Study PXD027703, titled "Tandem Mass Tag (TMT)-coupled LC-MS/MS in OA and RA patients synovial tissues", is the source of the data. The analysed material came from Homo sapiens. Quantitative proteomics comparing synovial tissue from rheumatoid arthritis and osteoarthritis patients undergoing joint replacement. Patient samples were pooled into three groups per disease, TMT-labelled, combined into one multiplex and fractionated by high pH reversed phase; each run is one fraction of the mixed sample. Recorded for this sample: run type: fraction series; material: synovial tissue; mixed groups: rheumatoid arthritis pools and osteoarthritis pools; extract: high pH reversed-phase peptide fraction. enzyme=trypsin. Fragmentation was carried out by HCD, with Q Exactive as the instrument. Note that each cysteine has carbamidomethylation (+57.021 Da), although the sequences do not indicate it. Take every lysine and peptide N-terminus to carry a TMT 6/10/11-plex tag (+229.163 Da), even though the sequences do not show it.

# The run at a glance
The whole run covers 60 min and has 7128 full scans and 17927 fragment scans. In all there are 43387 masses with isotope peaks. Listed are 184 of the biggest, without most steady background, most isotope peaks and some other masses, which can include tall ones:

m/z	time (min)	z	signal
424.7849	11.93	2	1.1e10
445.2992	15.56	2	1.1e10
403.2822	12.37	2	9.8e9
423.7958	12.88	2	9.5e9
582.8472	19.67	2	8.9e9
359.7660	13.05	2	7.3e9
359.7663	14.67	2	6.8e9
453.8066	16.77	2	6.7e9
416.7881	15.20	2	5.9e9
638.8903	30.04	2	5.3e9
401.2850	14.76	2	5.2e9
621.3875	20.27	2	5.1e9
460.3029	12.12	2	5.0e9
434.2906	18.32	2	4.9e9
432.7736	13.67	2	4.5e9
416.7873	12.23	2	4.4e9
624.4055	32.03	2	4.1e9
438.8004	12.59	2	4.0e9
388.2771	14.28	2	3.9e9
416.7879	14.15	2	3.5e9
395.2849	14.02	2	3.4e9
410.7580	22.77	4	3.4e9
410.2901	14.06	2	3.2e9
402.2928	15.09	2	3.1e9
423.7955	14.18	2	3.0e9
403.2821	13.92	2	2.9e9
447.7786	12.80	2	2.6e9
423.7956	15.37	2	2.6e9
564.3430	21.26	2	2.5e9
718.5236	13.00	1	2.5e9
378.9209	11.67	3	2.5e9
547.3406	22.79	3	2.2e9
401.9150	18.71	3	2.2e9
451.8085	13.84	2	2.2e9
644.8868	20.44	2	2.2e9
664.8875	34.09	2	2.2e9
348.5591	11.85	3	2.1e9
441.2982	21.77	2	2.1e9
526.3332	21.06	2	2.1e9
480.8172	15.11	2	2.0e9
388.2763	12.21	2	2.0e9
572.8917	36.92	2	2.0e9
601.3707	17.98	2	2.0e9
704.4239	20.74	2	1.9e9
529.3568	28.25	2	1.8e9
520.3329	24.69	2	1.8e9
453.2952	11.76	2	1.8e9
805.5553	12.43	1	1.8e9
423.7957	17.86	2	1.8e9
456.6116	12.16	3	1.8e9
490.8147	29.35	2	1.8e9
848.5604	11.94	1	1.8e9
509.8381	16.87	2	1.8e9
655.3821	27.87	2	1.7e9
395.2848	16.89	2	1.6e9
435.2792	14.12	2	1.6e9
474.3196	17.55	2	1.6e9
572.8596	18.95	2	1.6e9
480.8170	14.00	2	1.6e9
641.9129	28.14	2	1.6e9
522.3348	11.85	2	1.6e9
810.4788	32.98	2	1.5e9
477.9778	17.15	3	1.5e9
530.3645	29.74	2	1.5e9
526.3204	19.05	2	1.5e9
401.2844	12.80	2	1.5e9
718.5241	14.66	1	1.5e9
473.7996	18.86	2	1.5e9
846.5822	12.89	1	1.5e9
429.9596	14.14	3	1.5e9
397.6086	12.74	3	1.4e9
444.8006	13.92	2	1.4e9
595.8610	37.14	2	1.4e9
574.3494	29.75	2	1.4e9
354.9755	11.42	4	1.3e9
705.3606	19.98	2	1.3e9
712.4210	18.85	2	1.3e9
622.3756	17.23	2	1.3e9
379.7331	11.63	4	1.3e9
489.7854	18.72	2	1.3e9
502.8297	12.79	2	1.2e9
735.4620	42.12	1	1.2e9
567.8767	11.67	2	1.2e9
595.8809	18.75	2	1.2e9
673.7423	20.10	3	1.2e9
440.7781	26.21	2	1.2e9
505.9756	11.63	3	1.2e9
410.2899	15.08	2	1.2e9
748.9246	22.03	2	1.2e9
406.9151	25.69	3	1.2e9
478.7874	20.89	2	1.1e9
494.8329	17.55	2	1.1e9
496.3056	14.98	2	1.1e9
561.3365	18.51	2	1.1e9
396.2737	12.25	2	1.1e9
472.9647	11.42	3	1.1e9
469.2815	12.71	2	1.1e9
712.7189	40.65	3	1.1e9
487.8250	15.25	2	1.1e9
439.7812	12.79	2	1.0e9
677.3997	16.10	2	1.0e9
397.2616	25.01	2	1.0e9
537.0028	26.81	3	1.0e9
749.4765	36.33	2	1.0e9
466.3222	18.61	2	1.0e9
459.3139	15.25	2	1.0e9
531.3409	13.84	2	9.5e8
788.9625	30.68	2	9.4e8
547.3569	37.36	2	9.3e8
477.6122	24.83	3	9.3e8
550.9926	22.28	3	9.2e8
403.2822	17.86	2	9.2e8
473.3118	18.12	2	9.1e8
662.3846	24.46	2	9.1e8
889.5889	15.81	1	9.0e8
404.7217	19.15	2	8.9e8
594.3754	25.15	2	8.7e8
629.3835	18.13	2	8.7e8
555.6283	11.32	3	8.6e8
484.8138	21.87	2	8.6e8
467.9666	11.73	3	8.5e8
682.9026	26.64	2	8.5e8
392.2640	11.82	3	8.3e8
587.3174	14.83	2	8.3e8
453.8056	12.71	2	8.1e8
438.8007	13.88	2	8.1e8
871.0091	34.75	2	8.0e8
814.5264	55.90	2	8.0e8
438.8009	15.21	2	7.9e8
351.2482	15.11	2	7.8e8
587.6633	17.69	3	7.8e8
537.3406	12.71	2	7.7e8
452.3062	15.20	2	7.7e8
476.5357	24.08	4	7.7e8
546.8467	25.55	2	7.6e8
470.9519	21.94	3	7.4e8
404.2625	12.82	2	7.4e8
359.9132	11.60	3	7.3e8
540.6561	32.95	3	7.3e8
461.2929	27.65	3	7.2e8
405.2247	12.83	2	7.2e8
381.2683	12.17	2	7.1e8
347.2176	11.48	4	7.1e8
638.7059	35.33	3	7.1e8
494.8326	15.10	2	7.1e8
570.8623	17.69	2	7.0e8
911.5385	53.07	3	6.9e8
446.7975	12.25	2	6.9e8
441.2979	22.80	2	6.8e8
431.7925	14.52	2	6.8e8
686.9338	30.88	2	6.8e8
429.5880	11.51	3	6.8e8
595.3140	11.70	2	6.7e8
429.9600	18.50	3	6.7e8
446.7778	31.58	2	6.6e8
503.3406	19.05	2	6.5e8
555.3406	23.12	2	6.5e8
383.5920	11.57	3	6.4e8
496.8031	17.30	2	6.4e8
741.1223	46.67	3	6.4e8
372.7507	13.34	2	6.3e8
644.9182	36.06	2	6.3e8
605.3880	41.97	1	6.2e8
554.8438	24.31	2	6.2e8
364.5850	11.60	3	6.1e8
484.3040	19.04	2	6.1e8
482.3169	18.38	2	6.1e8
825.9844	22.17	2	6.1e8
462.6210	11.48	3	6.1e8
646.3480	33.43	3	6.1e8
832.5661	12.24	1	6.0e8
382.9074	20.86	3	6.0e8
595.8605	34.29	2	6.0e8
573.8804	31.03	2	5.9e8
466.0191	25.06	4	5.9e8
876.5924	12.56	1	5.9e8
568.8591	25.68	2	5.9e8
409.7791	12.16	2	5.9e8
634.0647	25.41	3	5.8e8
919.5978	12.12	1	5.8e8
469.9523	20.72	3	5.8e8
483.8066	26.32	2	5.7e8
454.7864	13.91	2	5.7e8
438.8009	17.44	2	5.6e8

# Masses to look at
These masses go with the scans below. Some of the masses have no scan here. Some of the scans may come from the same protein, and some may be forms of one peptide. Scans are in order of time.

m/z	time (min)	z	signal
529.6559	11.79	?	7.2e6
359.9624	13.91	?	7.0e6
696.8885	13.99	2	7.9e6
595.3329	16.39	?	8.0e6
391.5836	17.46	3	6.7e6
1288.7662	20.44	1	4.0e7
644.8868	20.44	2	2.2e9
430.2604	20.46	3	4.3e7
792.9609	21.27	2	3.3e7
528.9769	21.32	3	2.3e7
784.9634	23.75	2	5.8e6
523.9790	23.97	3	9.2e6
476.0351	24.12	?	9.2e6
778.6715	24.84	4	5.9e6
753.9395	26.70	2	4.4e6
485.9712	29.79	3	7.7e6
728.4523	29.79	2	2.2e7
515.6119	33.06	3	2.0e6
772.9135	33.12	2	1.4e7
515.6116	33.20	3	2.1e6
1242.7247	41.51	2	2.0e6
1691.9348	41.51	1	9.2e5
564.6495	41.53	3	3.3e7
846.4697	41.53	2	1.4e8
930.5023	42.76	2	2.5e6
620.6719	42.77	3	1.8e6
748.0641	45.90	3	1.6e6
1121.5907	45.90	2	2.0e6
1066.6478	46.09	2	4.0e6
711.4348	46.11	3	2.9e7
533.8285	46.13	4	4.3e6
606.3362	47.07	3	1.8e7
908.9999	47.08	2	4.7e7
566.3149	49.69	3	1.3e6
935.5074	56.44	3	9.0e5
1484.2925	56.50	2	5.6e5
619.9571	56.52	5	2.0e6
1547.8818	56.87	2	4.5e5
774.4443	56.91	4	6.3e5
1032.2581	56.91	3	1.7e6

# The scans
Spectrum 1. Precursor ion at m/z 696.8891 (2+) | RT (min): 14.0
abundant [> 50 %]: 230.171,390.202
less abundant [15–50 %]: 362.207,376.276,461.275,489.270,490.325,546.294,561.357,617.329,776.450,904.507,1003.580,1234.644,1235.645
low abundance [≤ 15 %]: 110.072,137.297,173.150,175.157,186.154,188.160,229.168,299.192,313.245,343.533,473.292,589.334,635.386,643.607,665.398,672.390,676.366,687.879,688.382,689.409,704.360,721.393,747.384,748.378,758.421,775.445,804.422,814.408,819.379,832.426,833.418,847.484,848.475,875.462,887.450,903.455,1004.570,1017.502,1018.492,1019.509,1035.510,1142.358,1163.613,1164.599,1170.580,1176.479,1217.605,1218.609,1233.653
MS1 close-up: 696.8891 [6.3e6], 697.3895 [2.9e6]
Candidate sequences:
1. CVGASQANK (prob. 99%)
Identified fragments: tag ion 230.171; a1 362.207; y1 376.276; b1 390.202; a2 461.275; y2-NH3 473.292; b2 489.270; y2 490.325; b3 546.294; y3 561.357; a4 589.334; b4 617.329; y4-NH3 672.390; a5 676.366; prec-H2O++ 687.879; prec-NH3++ 688.382; y4 689.409; b5 704.360; y5 776.450; a6 804.422; b6-H2O 814.408; b6 832.426; y6 847.484; a7 875.462; b7 903.455; y7 904.507; y8 1003.580; b8 1017.502

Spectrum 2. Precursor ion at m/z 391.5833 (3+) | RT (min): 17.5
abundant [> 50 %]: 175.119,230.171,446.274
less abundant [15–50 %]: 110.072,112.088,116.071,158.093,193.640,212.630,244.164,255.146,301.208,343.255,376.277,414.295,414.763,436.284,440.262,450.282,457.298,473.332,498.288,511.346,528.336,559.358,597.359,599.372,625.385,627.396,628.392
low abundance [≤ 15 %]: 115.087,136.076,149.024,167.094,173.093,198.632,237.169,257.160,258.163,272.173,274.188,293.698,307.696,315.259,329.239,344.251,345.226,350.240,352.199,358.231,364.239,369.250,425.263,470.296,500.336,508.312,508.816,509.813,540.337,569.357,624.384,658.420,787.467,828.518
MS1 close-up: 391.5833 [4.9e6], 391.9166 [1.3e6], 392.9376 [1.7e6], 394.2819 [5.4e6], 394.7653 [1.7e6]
Candidate sequences:
1. REVITAVR (prob. 99%)
Identified fragments: imm(R-NH3) 112.088; y1-NH3 158.093; y1 175.119; b1++ 193.640; tag ion 230.171; y2-NH3 257.160; b2++ 258.163; y2 274.188; b3++ 307.696; y3 345.226; b4++ 364.239; b5++ 414.763; y4 446.274; b6++ 450.282; b2-NH3 498.288; y5 559.358; b3-NH3 597.359; y6 658.420; y7 787.467; b5 828.518

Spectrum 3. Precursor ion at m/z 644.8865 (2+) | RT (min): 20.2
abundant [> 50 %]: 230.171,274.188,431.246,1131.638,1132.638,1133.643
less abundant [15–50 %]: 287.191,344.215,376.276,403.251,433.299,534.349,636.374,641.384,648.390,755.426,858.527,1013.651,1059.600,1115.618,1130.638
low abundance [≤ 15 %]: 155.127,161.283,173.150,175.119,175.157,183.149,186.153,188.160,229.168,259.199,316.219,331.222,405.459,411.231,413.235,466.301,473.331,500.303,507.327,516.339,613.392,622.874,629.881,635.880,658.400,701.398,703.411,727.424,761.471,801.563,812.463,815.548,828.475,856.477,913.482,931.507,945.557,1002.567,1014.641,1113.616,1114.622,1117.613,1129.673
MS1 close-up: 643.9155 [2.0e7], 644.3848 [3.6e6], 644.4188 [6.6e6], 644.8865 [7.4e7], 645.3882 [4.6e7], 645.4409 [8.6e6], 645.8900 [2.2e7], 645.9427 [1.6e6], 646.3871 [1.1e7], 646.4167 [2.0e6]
Candidate sequences:
1. GGSPLNTGK (prob. 99%)
Identified fragments: tag ion 230.171; a1 259.199; b1 287.191; a2 316.219; b2 344.215; y1 376.276; a3 403.251; b3-H2O 413.235; b3 431.246; y2 433.299; y3-H2O 516.339; y3 534.349; a5 613.392; prec-H2O++ 635.880; prec-NH3++ 636.374; b5 641.384; y4 648.390; b6 755.426; y5 761.471; a7 828.475; b7 856.477; y6 858.527; y7 945.557

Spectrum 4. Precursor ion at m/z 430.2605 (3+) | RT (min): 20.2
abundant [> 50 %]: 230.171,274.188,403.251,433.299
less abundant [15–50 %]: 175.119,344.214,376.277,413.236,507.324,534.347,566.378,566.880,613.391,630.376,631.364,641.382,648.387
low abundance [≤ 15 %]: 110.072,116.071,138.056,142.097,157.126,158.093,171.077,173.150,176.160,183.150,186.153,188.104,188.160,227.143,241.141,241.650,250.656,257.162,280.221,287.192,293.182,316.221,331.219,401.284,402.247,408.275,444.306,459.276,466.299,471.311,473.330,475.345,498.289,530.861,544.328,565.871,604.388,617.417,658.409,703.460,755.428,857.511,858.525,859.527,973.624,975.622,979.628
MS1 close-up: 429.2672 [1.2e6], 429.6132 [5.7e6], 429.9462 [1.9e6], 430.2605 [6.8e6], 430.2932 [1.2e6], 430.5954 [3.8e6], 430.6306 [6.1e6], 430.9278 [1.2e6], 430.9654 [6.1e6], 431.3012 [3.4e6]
Same neutral mass as scan 3, at another charge and at about the same time. The peaks in common include that scan's b2, b5, b6, y1, y2, y3, y4 and y6.
Candidate sequences:
1. GGSPLNTGK (prob. 99%)
Identified fragments: tag ion 230.171; b1 287.192; a2 316.221; b2 344.214; y1 376.277; a3 403.251; b3-H2O 413.236; y2 433.299; y3 534.347; a5 613.391; y4-H2O 630.376; y4-NH3 631.364; b5 641.382; y4 648.387; b6 755.428; y6 858.525

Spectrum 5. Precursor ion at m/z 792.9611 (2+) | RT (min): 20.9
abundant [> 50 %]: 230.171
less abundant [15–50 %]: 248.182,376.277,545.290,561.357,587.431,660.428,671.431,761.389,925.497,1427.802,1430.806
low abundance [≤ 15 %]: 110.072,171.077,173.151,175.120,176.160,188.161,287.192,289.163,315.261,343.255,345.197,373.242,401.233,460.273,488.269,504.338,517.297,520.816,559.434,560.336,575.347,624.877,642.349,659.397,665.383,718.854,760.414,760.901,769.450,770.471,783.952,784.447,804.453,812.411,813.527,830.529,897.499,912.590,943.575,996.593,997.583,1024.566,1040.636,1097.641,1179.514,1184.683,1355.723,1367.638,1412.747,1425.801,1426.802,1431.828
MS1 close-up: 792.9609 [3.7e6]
Candidate sequences:
1. GNSGPP(+15.99)GIVGQK (prob. 90%)
Identified fragments: internal P(+15.99)G 171.077; tag ion 230.171; b1 287.192; a2 373.242; y1 376.277; b2 401.233; a3 460.273; b3 488.269; y2 504.338; a4 517.297; y8++ 520.816; b4 545.290; y3 561.357; b5 642.349; y4 660.428; prec-H2O++ 783.952; prec-NH3++ 784.447; b7 812.411; y6 830.529; a8 897.499; b8 925.497; y7 943.575; b9 1024.566; y8 1040.636; y9 1097.641; y10 1184.683

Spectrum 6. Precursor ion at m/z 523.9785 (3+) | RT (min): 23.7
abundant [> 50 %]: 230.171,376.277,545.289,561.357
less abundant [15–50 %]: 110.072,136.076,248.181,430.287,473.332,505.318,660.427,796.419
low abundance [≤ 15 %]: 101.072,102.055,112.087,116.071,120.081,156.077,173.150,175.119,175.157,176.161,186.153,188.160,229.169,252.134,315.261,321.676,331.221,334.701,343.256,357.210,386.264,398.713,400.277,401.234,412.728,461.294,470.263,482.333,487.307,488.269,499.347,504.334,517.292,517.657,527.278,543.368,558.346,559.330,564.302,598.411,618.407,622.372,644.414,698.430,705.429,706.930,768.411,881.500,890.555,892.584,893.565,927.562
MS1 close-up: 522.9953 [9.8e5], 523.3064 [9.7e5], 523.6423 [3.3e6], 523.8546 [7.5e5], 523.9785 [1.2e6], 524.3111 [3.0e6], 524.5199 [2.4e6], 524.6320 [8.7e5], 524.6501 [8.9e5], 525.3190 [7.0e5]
Candidate sequences:
1. GNSGPPGIVGQK via the M+1 peak (prob. 99%)
Identified fragments: imm(Q) 101.072; tag ion 230.171; internal GPP 252.134; y1 376.277; b2 401.234; b3-H2O 470.263; y2-NH3 487.307; b3 488.269; y2 504.334; a4 517.292; b4-H2O 527.278; b4 545.289; y3 561.357; y4 660.427; b7 796.419

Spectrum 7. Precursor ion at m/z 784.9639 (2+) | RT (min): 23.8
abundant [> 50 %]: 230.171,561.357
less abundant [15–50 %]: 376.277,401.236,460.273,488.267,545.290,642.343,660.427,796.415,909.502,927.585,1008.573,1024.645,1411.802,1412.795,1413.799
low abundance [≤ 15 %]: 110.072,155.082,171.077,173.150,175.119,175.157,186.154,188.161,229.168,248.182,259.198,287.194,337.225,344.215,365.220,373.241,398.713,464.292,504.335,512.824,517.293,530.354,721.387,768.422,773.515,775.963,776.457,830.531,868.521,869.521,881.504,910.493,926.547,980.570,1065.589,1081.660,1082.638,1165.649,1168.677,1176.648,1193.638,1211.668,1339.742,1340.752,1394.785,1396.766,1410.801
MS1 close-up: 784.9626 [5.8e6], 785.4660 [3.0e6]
Compared with scan 5, the neutral mass is about 15.99 Da lighter. Shared peaks include that scan's b3, b4, b5, y1, y2, y3, y4 and y6. Shifted by that mass: that scan's b7 to 796.415, b8 to 909.502, b9 to 1008.573, y7 to 927.585, y8 to 1024.645.
Candidate sequences:
1. GNSGPPGIVGQK (prob. 99%)
Identified fragments: internal GP 155.082; tag ion 230.171; a1 259.198; b1 287.194; internal PPGI 365.220; a2 373.241; y1 376.277; b2 401.236; a3 460.273; y7++ 464.292; b3 488.267; y2 504.335; y8++ 512.824; a4 517.293; b4 545.290; y3 561.357; b5 642.343; y4 660.427; b6-H2O 721.387; a7 768.422; y5 773.515; prec-H2O++ 775.963; prec-NH3++ 776.457; b7 796.415; y6 830.531; a8 881.504; b8 909.502; y7 927.585; a9 980.570; b9 1008.573; y8 1024.645; b10 1065.589; y9 1081.660; a11 1165.649; b11 1193.638

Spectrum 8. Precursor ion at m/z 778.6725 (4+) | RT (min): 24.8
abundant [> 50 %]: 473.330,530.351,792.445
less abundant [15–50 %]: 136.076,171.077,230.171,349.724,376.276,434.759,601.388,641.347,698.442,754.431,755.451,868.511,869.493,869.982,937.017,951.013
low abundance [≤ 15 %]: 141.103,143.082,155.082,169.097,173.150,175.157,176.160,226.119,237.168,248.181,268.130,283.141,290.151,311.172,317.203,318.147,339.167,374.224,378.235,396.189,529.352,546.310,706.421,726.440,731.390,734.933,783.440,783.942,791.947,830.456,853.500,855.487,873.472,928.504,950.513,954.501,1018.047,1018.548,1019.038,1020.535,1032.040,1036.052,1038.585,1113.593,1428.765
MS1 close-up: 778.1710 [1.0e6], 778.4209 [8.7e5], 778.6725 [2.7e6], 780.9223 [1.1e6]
Candidate sequences:
1. RGNSGP(+15.99)P(+15.99)GIVGQKGDP(+15.99)GYP(+15.99)GPAGPK (prob. 30%)
2. another sequence or form (prob. 70%)
Identified fragments: imm(Y) 136.076; internal GPA 226.119; tag ion 230.171; y2++ 237.168; internal P(+15.99)GP 268.130; internal GPAG 283.141; internal P(+15.99)GPA 339.167; y5++ 349.724; y1 376.276; y6++ 378.235; internal P(+15.99)GPAG 396.189; y7++ 434.759; y2 473.330; y3 530.351; y4 601.388; y5 698.442; y7 868.511; b18-H2O++ 1113.593

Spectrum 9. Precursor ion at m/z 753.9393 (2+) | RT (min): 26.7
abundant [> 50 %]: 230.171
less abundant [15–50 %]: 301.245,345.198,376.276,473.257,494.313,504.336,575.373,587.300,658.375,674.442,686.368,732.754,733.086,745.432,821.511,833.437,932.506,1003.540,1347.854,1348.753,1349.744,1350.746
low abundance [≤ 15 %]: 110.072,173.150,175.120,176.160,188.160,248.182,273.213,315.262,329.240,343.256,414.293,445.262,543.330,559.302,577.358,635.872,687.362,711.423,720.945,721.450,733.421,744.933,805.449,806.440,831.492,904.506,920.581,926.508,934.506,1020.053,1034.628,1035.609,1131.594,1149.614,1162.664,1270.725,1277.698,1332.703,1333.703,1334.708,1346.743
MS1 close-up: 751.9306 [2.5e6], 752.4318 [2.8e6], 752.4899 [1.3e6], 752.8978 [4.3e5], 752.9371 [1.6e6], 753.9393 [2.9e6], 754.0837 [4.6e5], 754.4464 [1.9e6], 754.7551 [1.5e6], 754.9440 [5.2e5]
Candidate sequences:
1. DQNVFVAQK (prob. 99%)
Identified fragments: tag ion 230.171; b1 345.198; y1 376.276; a2 445.262; b2 473.257; y2 504.336; a3 559.302; y3 575.373; b3 587.300; a4 658.375; y4 674.442; b4 686.368; prec-H2O++ 744.933; prec-NH3++ 745.432; y5 821.511; b5 833.437; a6 904.506; y6 920.581; b6 932.506; b7 1003.540; y7 1034.628; b8 1131.594

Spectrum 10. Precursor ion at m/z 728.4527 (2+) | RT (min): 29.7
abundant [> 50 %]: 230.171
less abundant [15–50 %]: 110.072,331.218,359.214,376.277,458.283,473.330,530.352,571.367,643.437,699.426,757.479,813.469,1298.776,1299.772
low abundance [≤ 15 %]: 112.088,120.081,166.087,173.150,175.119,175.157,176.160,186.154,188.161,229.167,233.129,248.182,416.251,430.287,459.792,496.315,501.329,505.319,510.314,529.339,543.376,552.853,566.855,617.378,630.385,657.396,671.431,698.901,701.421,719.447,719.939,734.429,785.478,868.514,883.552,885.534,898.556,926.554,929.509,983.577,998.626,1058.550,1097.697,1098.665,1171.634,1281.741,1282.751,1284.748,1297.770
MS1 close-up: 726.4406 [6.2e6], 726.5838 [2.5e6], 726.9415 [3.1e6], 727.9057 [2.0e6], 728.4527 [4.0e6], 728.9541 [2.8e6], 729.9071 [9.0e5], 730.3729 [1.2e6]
Candidate sequences:
1. EVLQNLGPK (prob. 99%)
Identified fragments: tag ion 230.171; a1 331.218; b1 359.214; y1 376.277; a2 430.287; b2 458.283; y2 473.330; y3 530.352; a3 543.376; b3 571.367; y4 643.437; a4 671.431; b4 699.426; prec-H2O++ 719.447; prec-NH3++ 719.939; y5 757.479; a5 785.478; b5 813.469; y6-NH3 868.514; y6 885.534; a6 898.556; b6 926.554; b7 983.577; y7 998.626; y8 1097.697

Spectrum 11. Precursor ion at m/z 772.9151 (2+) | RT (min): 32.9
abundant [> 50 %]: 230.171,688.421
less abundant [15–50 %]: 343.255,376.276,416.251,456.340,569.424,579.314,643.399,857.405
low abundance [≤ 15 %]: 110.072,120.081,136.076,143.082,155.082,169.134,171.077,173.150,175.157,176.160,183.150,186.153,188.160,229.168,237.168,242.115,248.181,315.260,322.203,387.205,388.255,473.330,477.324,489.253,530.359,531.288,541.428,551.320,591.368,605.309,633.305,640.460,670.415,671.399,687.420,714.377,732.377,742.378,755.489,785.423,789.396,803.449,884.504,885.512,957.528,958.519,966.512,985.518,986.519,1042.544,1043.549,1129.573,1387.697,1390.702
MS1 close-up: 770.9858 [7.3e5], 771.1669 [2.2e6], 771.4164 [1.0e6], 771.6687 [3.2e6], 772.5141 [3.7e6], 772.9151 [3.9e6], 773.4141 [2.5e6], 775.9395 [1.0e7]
Candidate sequences:
1. WYYDPNTK (prob. 99%)
Identified fragments: imm(Y) 136.076; tag ion 230.171; y1 376.276; a1 388.255; b1 416.251; y2 477.324; a2 551.320; b2 579.314; y3 591.368; y4-H2O 670.415; y4-NH3 671.399; y4 688.421; a3 714.377; b3 742.378; y5 803.449; b4 857.405; y6 966.512; y7 1129.573

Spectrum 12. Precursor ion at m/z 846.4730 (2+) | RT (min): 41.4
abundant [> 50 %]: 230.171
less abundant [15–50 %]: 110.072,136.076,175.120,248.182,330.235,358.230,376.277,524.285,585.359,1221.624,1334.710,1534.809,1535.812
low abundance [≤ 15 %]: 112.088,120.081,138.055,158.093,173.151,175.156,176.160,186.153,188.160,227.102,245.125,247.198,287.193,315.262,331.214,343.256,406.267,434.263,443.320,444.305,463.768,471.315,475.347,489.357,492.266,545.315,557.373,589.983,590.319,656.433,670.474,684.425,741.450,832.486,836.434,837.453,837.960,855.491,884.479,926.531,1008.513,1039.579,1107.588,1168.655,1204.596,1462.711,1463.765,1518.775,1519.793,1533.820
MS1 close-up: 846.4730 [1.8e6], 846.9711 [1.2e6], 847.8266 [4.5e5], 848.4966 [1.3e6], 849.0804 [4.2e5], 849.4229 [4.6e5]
Candidate sequences:
1. QINVGNALEYVSR (prob. 99%)
Identified fragments: imm(R-NH3) 112.088; imm(Y) 136.076; y1-NH3 158.093; y1 175.120; tag ion 230.171; y2-NH3 245.125; a1 330.235; b1 358.230; a2 443.320; b2 471.315; y4 524.285; b3 585.359; a4 656.433; b4 684.425; b5 741.450; y7 837.453; prec-NH3++ 837.960; b6 855.491; b7 926.531; y9 1008.513; y10 1107.588; b9 1168.655; y11-NH3 1204.596; y11 1221.624; y12 1334.710

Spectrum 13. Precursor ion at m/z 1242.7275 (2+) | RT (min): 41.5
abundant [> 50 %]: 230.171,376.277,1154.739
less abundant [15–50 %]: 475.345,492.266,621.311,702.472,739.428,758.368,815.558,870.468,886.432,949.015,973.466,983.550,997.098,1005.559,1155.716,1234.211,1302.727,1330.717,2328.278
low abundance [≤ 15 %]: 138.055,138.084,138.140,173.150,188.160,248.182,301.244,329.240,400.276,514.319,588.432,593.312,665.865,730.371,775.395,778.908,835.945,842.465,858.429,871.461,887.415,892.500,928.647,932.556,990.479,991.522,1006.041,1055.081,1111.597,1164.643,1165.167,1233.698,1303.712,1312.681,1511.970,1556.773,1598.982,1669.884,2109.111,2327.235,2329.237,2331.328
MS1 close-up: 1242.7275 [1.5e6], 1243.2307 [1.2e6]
Candidate sequences:
1. FDEHQSKPEILNLVK (prob. 99%)
Identified fragments: tag ion 230.171; y1 376.277; y2 475.345; b2 492.266; y3 588.432; a3 593.312; b3 621.311; b7++ 665.865; y4 702.472; a4 730.371; b4 758.368; b9++ 778.908; y5 815.558; a5 858.429; b5 886.432; y6 928.647; b12++ 949.015; b6 973.466; y13++ 997.098; b13++ 1005.559; y8 1154.739; prec-NH3++ 1234.211; a7 1302.727; b7 1330.717; b10 1669.884

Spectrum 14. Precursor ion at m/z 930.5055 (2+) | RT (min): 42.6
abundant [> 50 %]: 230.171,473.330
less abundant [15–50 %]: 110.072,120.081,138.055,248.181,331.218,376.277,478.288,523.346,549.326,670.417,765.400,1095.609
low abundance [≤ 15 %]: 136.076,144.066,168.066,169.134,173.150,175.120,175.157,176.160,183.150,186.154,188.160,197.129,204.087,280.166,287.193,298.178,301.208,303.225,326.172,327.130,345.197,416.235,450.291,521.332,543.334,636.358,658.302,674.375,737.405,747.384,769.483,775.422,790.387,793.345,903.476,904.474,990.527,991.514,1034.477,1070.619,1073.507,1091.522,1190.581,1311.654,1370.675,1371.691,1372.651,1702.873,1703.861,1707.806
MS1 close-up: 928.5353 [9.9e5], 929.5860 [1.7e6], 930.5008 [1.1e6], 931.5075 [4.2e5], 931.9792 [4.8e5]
Candidate sequences:
1. TFASEPNDVFFK (prob. 99%)
Identified fragments: imm(F) 120.081; tag ion 230.171; a1 303.225; internal PND 327.130; b1 331.218; y1 376.277; a2 450.291; b2 478.288; a3 521.332; y2 523.346; b3 549.326; b4 636.358; y3 670.417; a5 737.405; b5-H2O 747.384; b5 765.400; y4 769.483; b8-H2O 1073.507; b8 1091.522; y7 1095.609

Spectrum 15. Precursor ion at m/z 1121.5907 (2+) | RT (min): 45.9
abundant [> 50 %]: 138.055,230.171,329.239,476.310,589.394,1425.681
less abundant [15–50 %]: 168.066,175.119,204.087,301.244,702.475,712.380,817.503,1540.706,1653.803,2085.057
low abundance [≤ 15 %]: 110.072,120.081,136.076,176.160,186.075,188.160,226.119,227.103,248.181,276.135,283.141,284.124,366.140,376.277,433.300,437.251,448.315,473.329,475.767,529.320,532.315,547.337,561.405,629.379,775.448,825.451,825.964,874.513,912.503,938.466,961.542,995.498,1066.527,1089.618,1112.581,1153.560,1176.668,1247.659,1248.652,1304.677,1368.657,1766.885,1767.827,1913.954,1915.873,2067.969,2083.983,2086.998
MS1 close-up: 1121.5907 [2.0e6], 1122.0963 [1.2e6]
Candidate sequences:
1. VFLIDGSQSAGPEFQYVR (prob. 99%)
Identified fragments: imm(F) 120.081; imm(Y) 136.076; y1 175.119; internal AGP 226.119; internal PE 227.103; tag ion 230.171; internal FQ 276.135; internal GPE 284.124; a1 301.244; b1 329.239; y3 437.251; a2 448.315; b2 476.310; a3 561.405; b3 589.394; b4 702.475; y5 712.380; b5 817.503; b6 874.513; y7 938.466; b7 961.542; y8 995.498; y9 1066.527; b8 1089.618; prec-H2O++ 1112.581; y10 1153.560; b9 1176.668; y12 1368.657; y13 1425.681; y14 1540.706; y15 1653.803; y16 1766.885; y17 1913.954

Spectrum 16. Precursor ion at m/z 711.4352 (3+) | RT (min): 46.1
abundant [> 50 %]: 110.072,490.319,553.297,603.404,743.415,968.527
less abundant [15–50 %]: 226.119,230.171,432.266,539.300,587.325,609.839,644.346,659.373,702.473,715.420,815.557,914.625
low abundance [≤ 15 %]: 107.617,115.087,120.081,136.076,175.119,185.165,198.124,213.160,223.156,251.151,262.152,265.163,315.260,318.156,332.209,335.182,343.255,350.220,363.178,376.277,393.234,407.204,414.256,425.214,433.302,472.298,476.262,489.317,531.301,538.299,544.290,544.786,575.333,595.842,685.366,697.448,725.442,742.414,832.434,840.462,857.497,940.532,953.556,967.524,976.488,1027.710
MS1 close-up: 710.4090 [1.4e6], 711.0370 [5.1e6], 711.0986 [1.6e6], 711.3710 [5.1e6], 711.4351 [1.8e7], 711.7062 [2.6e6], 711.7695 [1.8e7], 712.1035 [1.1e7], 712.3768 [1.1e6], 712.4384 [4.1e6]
Candidate sequences:
1. IEDGVPQHLVLVLGGK (prob. 99%)
Identified fragments: imm(H) 110.072; internal LV-CO 185.165; internal PQ-CO 198.124; internal LV 213.160; internal HL-CO 223.156; internal PQ 226.119; tag ion 230.171; internal HL 251.151; a1 315.260; b1 343.255; internal HLV 350.220; internal PQH 363.178; y1 376.277; y2 433.302; b2 472.298; internal PQHL 476.262; y3 490.319; b8-H2O++ 544.290; b8-NH3++ 544.786; b8++ 553.297; internal PQHLV 575.333; b3 587.325; y4 603.404; b9++ 609.839; b4 644.346; b10++ 659.373; y5 702.473; a5 715.420; b5 743.415; y6 815.557; b6 840.462; y7 914.625; a7 940.532; b7 968.527; y8 1027.710

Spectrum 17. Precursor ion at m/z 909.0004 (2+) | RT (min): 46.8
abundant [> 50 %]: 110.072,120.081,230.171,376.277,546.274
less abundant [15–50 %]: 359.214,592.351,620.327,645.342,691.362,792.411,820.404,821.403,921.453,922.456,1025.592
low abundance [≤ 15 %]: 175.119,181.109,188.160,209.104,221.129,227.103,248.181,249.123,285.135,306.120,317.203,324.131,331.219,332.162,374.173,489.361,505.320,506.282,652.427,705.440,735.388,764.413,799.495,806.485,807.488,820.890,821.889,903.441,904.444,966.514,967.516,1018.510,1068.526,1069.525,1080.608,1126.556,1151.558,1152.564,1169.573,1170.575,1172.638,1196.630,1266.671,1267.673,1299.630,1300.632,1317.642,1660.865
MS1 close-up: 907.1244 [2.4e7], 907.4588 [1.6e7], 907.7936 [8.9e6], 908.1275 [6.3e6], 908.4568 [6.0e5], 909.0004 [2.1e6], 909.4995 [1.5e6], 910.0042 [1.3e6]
Candidate sequences:
1. SNDVFPEFYLK (prob. 99%)
Identified fragments: imm(F) 120.081; tag ion 230.171; b1 317.203; internal FPE 374.173; y1 376.277; y2 489.361; b3 546.274; b4 645.342; y3 652.427; a5 764.413; b5 792.411; y4 799.495; b7 1018.510; y6 1025.592

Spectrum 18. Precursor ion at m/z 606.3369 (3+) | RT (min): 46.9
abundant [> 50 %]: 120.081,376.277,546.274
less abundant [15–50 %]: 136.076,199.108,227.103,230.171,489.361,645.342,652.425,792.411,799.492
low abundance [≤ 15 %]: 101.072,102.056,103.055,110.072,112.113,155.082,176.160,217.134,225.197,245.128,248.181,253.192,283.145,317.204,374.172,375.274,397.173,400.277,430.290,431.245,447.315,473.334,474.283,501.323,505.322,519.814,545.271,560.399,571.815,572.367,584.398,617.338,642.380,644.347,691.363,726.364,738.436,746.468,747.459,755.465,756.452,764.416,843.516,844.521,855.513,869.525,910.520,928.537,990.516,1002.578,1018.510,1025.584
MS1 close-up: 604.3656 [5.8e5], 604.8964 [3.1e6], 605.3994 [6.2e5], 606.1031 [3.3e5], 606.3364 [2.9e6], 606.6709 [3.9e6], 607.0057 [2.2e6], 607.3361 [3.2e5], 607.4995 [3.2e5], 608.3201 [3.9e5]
Same neutral mass as scan 17, in a different charge state and at about the same time. The peaks in common include that scan's b4, b5, b7, y1, y2, y3, y4 and y6.
Candidate sequences:
1. SNDVFPEFYLK (prob. 99%)
Identified fragments: imm(E) 102.056; imm(F) 120.081; imm(Y) 136.076; internal PE-CO 199.108; internal FP-CO 217.134; internal PE 227.103; tag ion 230.171; internal FP 245.128; b1 317.204; internal FPE 374.172; y1 376.277; b2 431.245; y2 489.361; b3 546.274; b4 645.342; y3 652.425; a5 764.416; b5 792.411; y4 799.492; y5-H2O 910.520; y5 928.537; a7 990.516; b7 1018.510; y6 1025.584

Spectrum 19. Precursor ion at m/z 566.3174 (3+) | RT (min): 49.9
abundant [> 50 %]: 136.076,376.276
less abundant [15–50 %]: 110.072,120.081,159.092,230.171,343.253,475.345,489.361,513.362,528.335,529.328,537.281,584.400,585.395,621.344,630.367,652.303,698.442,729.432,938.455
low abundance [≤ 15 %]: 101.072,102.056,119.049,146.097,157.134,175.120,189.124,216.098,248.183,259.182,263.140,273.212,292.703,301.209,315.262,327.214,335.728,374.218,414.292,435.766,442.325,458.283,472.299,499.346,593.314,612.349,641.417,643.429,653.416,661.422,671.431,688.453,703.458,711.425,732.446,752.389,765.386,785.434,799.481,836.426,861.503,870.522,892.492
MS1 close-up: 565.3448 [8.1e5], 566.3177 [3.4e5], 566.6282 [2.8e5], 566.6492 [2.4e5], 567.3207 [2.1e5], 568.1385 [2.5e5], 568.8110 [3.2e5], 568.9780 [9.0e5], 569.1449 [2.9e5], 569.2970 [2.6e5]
Candidate sequences:
1. ALNLGYALDYAQR (prob. 90%)
Identified fragments: imm(Q) 101.072; imm(Y) 136.076; y1 175.120; tag ion 230.171; a1 273.212; b1 301.209; y3 374.218; b2 414.292; b3 528.335; y4 537.281; b4 641.417; y5 652.303; b5 698.442; y6 765.386; y7 836.426; b6 861.503

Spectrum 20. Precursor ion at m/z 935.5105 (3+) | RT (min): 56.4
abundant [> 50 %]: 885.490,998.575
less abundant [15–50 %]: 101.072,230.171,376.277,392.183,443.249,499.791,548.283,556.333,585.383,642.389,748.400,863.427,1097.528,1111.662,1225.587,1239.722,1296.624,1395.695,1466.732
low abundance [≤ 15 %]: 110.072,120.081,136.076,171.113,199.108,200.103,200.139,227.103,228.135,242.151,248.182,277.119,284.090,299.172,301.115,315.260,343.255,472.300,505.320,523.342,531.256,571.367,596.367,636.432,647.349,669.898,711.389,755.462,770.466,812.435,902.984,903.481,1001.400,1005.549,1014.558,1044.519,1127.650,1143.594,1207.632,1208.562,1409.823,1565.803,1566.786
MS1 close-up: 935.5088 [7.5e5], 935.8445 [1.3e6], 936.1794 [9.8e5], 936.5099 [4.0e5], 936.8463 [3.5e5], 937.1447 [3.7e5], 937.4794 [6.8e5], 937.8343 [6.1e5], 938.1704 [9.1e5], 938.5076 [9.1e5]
Candidate sequences:
1. LEIGQDLIQVAVAQYADTVRPEF (prob. 99%)
Identified fragments: imm(Q) 101.072; imm(F) 120.081; imm(Y) 136.076; internal IG 171.113; internal PE-CO 199.108; internal AQ 200.103; internal QV-CO 200.139; internal PE 227.103; internal QV 228.135; tag ion 230.171; internal IQ 242.151; y2-H2O 277.119; internal IGQ 299.172; internal GQD 301.115; a1 315.260; b1 343.255; y3 392.183; b2 472.300; y4-NH3 531.256; y4 548.283; b3 585.383; y5 647.349; y6 748.400; b5 770.466; y7 863.427; b6 885.490; b7 998.575; y9 1097.528; b8 1111.662; y10-NH3 1208.562; y10 1225.587; b9 1239.722; y11 1296.624; y12 1395.695; b11 1409.823; y13 1466.732; y14 1565.803

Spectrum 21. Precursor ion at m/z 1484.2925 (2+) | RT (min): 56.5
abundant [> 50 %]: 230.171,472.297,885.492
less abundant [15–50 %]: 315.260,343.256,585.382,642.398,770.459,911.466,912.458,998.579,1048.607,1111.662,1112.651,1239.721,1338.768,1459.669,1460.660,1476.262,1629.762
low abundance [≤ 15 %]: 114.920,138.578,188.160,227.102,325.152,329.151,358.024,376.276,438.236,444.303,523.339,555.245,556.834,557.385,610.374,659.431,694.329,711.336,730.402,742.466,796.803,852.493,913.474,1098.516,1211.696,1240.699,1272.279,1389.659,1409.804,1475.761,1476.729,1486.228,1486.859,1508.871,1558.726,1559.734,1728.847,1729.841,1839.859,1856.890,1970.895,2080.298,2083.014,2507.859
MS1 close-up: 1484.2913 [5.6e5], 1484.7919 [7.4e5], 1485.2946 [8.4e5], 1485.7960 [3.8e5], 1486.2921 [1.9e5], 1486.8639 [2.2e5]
Relative to scan 20, the neutral mass is about 163.06 Da heavier. Shared peaks include that scan's b2, b3, b5, b6, b7, b8, b9 and b11. Moved by the same mass: scan 20's y3 to 555.245 (y4 here), y4 to 711.336 (y5 here), y6 to 911.466 (y7 here), y11 to 1459.669 (y12 here), y12 to 1558.726 (y13 here).
Candidate sequences:
1. LEIGQDLIQVAVAQYADTVRPEFY (prob. 99%)
Identified fragments: internal PE 227.102; tag ion 230.171; a1 315.260; y2 329.151; b1 343.256; a2 444.303; b2 472.297; y4 555.245; a3 557.385; b3 585.382; b4 642.398; y5-NH3 694.329; y5 711.336; a5 742.466; b5 770.459; b6 885.492; y7 911.466; b7 998.579; b8 1111.662; b9 1239.721; b10 1338.768; b11 1409.804; y12 1459.669; y12 isotope 1460.660; prec-NH3++ 1475.761; prec-NH3++ isotope 1476.262; b12 1508.871; y13 1558.726; y13 isotope 1559.734; y14 1629.762; y15 1728.847; y15 isotope 1729.841; y16-NH3 1839.859; y16 1856.890

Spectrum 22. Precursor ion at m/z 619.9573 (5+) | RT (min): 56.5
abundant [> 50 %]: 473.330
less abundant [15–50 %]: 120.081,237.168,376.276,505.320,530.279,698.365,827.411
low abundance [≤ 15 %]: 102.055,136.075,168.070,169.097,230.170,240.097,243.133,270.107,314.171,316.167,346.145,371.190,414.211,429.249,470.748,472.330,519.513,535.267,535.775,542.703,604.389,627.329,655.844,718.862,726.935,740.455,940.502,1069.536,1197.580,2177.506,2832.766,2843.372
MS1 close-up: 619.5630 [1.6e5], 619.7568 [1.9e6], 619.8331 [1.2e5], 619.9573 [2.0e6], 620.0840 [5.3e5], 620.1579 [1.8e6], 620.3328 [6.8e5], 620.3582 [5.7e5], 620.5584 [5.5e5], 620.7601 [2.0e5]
Candidate sequences:
1. NADPAELEQIVLSPAFILAAESLPK via the M+1 peak (prob. 90%)
Identified fragments: imm(E) 102.055; imm(F) 120.081; internal PA 169.097; tag ion 230.170; y2++ 237.168; internal EL 243.133; internal AEL 314.171; internal PAF 316.167; internal LEQ 371.190; y1 376.276; internal PAFI 429.249; y2 473.330; b3 530.279; b4 627.329; b5 698.365; b6 827.411; b7 940.502; b8 1069.536; b9 1197.580

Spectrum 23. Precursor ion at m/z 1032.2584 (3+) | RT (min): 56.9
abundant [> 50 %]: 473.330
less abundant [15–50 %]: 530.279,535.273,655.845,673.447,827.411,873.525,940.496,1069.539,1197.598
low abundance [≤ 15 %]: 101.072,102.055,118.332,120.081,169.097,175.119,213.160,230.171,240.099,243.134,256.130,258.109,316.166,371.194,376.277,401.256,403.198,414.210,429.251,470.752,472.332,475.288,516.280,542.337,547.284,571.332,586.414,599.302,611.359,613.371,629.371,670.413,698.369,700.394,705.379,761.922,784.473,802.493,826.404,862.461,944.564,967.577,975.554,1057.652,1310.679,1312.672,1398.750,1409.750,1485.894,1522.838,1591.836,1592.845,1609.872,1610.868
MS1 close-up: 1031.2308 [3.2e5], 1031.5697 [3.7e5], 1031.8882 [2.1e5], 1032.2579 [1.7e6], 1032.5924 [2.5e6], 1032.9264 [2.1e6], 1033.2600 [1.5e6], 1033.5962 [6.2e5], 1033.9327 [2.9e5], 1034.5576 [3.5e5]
Candidate sequences:
1. NADPAELEQIVLSPAFILAAESLPK (prob. 99%)
Identified fragments: imm(Q) 101.072; imm(E) 102.055; imm(F) 120.081; internal PA 169.097; internal IV 213.160; tag ion 230.171; internal EQ-H2O 240.099; internal EL 243.134; internal SPA 256.130; internal EQ 258.109; internal PAF 316.166; internal LEQ 371.194; y1 376.277; internal SPAF 403.198; internal PAFI 429.251; y2 473.330; b3 530.279; internal PAFIL 542.337; y3 586.414; internal PAFILA 613.371; y4 673.447; b5 698.369; y5-H2O 784.473; y5 802.493; b6 827.411; y6 873.525; b7 940.496; y7 944.564; y8 1057.652; b8 1069.539; b9 1197.598; b10 1310.679; b11 1409.750; y12 1485.894; b12 1522.838; b13-NH3 1592.845; b13 1609.872; b13 isotope 1610.868

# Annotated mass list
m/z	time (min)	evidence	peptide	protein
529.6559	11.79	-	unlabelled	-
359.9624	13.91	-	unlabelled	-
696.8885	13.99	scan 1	CVGASQANK	COL6A3
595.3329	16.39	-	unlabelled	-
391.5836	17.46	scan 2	REVITAVR	COL6A3
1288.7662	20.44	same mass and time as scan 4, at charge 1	GGSPLNTGK	COL6A3
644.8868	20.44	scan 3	GGSPLNTGK	COL6A3
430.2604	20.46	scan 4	GGSPLNTGK	COL6A3
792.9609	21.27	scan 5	GNSGPP(+15.99)GIVGQK	COL6A3
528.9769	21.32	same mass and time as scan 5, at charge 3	GNSGPP(+15.99)GIVGQK	COL6A3
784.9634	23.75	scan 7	GNSGPPGIVGQK	COL6A3
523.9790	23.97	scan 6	GNSGPPGIVGQK via the M+1 peak	COL6A3
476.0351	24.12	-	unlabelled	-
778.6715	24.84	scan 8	RGNSGP(+15.99)P(+15.99)GIVGQKGDP(+15.99)GYP(+15.99)GPAGPK (only a guess)	COL6A3, if the peptide is right
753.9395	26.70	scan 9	DQNVFVAQK	COL6A3
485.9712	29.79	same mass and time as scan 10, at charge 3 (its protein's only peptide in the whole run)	EVLQNLGPK	DPYSL3 (rests on one peptide)
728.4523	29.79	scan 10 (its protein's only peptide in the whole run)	EVLQNLGPK	DPYSL3 (rests on one peptide)
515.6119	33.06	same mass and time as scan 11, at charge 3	WYYDPNTK	COL6A3
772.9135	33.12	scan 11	WYYDPNTK	COL6A3
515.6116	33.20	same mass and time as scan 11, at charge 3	WYYDPNTK	COL6A3
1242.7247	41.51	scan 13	FDEHQSKPEILNLVK	COL6A3
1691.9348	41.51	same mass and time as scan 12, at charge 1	QINVGNALEYVSR	COL6A3
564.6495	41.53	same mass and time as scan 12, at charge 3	QINVGNALEYVSR	COL6A3
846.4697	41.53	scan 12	QINVGNALEYVSR	COL6A3
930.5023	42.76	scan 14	TFASEPNDVFFK	COL6A3
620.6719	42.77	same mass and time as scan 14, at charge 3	TFASEPNDVFFK	COL6A3
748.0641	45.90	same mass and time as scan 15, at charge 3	VFLIDGSQSAGPEFQYVR	COL6A3
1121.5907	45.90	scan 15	VFLIDGSQSAGPEFQYVR	COL6A3
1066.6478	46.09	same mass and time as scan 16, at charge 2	IEDGVPQHLVLVLGGK	COL6A3
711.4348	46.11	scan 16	IEDGVPQHLVLVLGGK	COL6A3
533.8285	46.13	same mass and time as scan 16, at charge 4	IEDGVPQHLVLVLGGK	COL6A3
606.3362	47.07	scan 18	SNDVFPEFYLK	COL6A3
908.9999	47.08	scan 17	SNDVFPEFYLK	COL6A3
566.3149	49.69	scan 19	ALNLGYALDYAQR	COL6A3
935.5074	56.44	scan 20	LEIGQDLIQVAVAQYADTVRPEF	COL6A3
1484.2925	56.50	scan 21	LEIGQDLIQVAVAQYADTVRPEFY	COL6A3
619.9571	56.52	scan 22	NADPAELEQIVLSPAFILAAESLPK via the M+1 peak	COL6A3
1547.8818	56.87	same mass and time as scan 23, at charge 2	NADPAELEQIVLSPAFILAAESLPK	COL6A3
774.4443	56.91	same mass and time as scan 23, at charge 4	NADPAELEQIVLSPAFILAAESLPK	COL6A3
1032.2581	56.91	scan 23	NADPAELEQIVLSPAFILAAESLPK	COL6A3

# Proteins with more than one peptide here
- Scans 1, 2, 3, 4, 5, 6, 7, 9, 11, 12, 13, 14, 15, 16, 17, 18, 19, 20, 21, 22 and 23: 16 peptides of Collagen alpha-3(VI) chain (COL6A3, P12111). These scans cover residues 475-498, 506-513, 775-783, 890-904, 913-925, 977-1001, 1235-1252, 1309-1321, 1481-1491, 1510-1518, 1536-1551, 1848-1856, 2344-2355, 2785-2796 and 3128-3135 of its 3177 residues. Scan 8 may belong here too.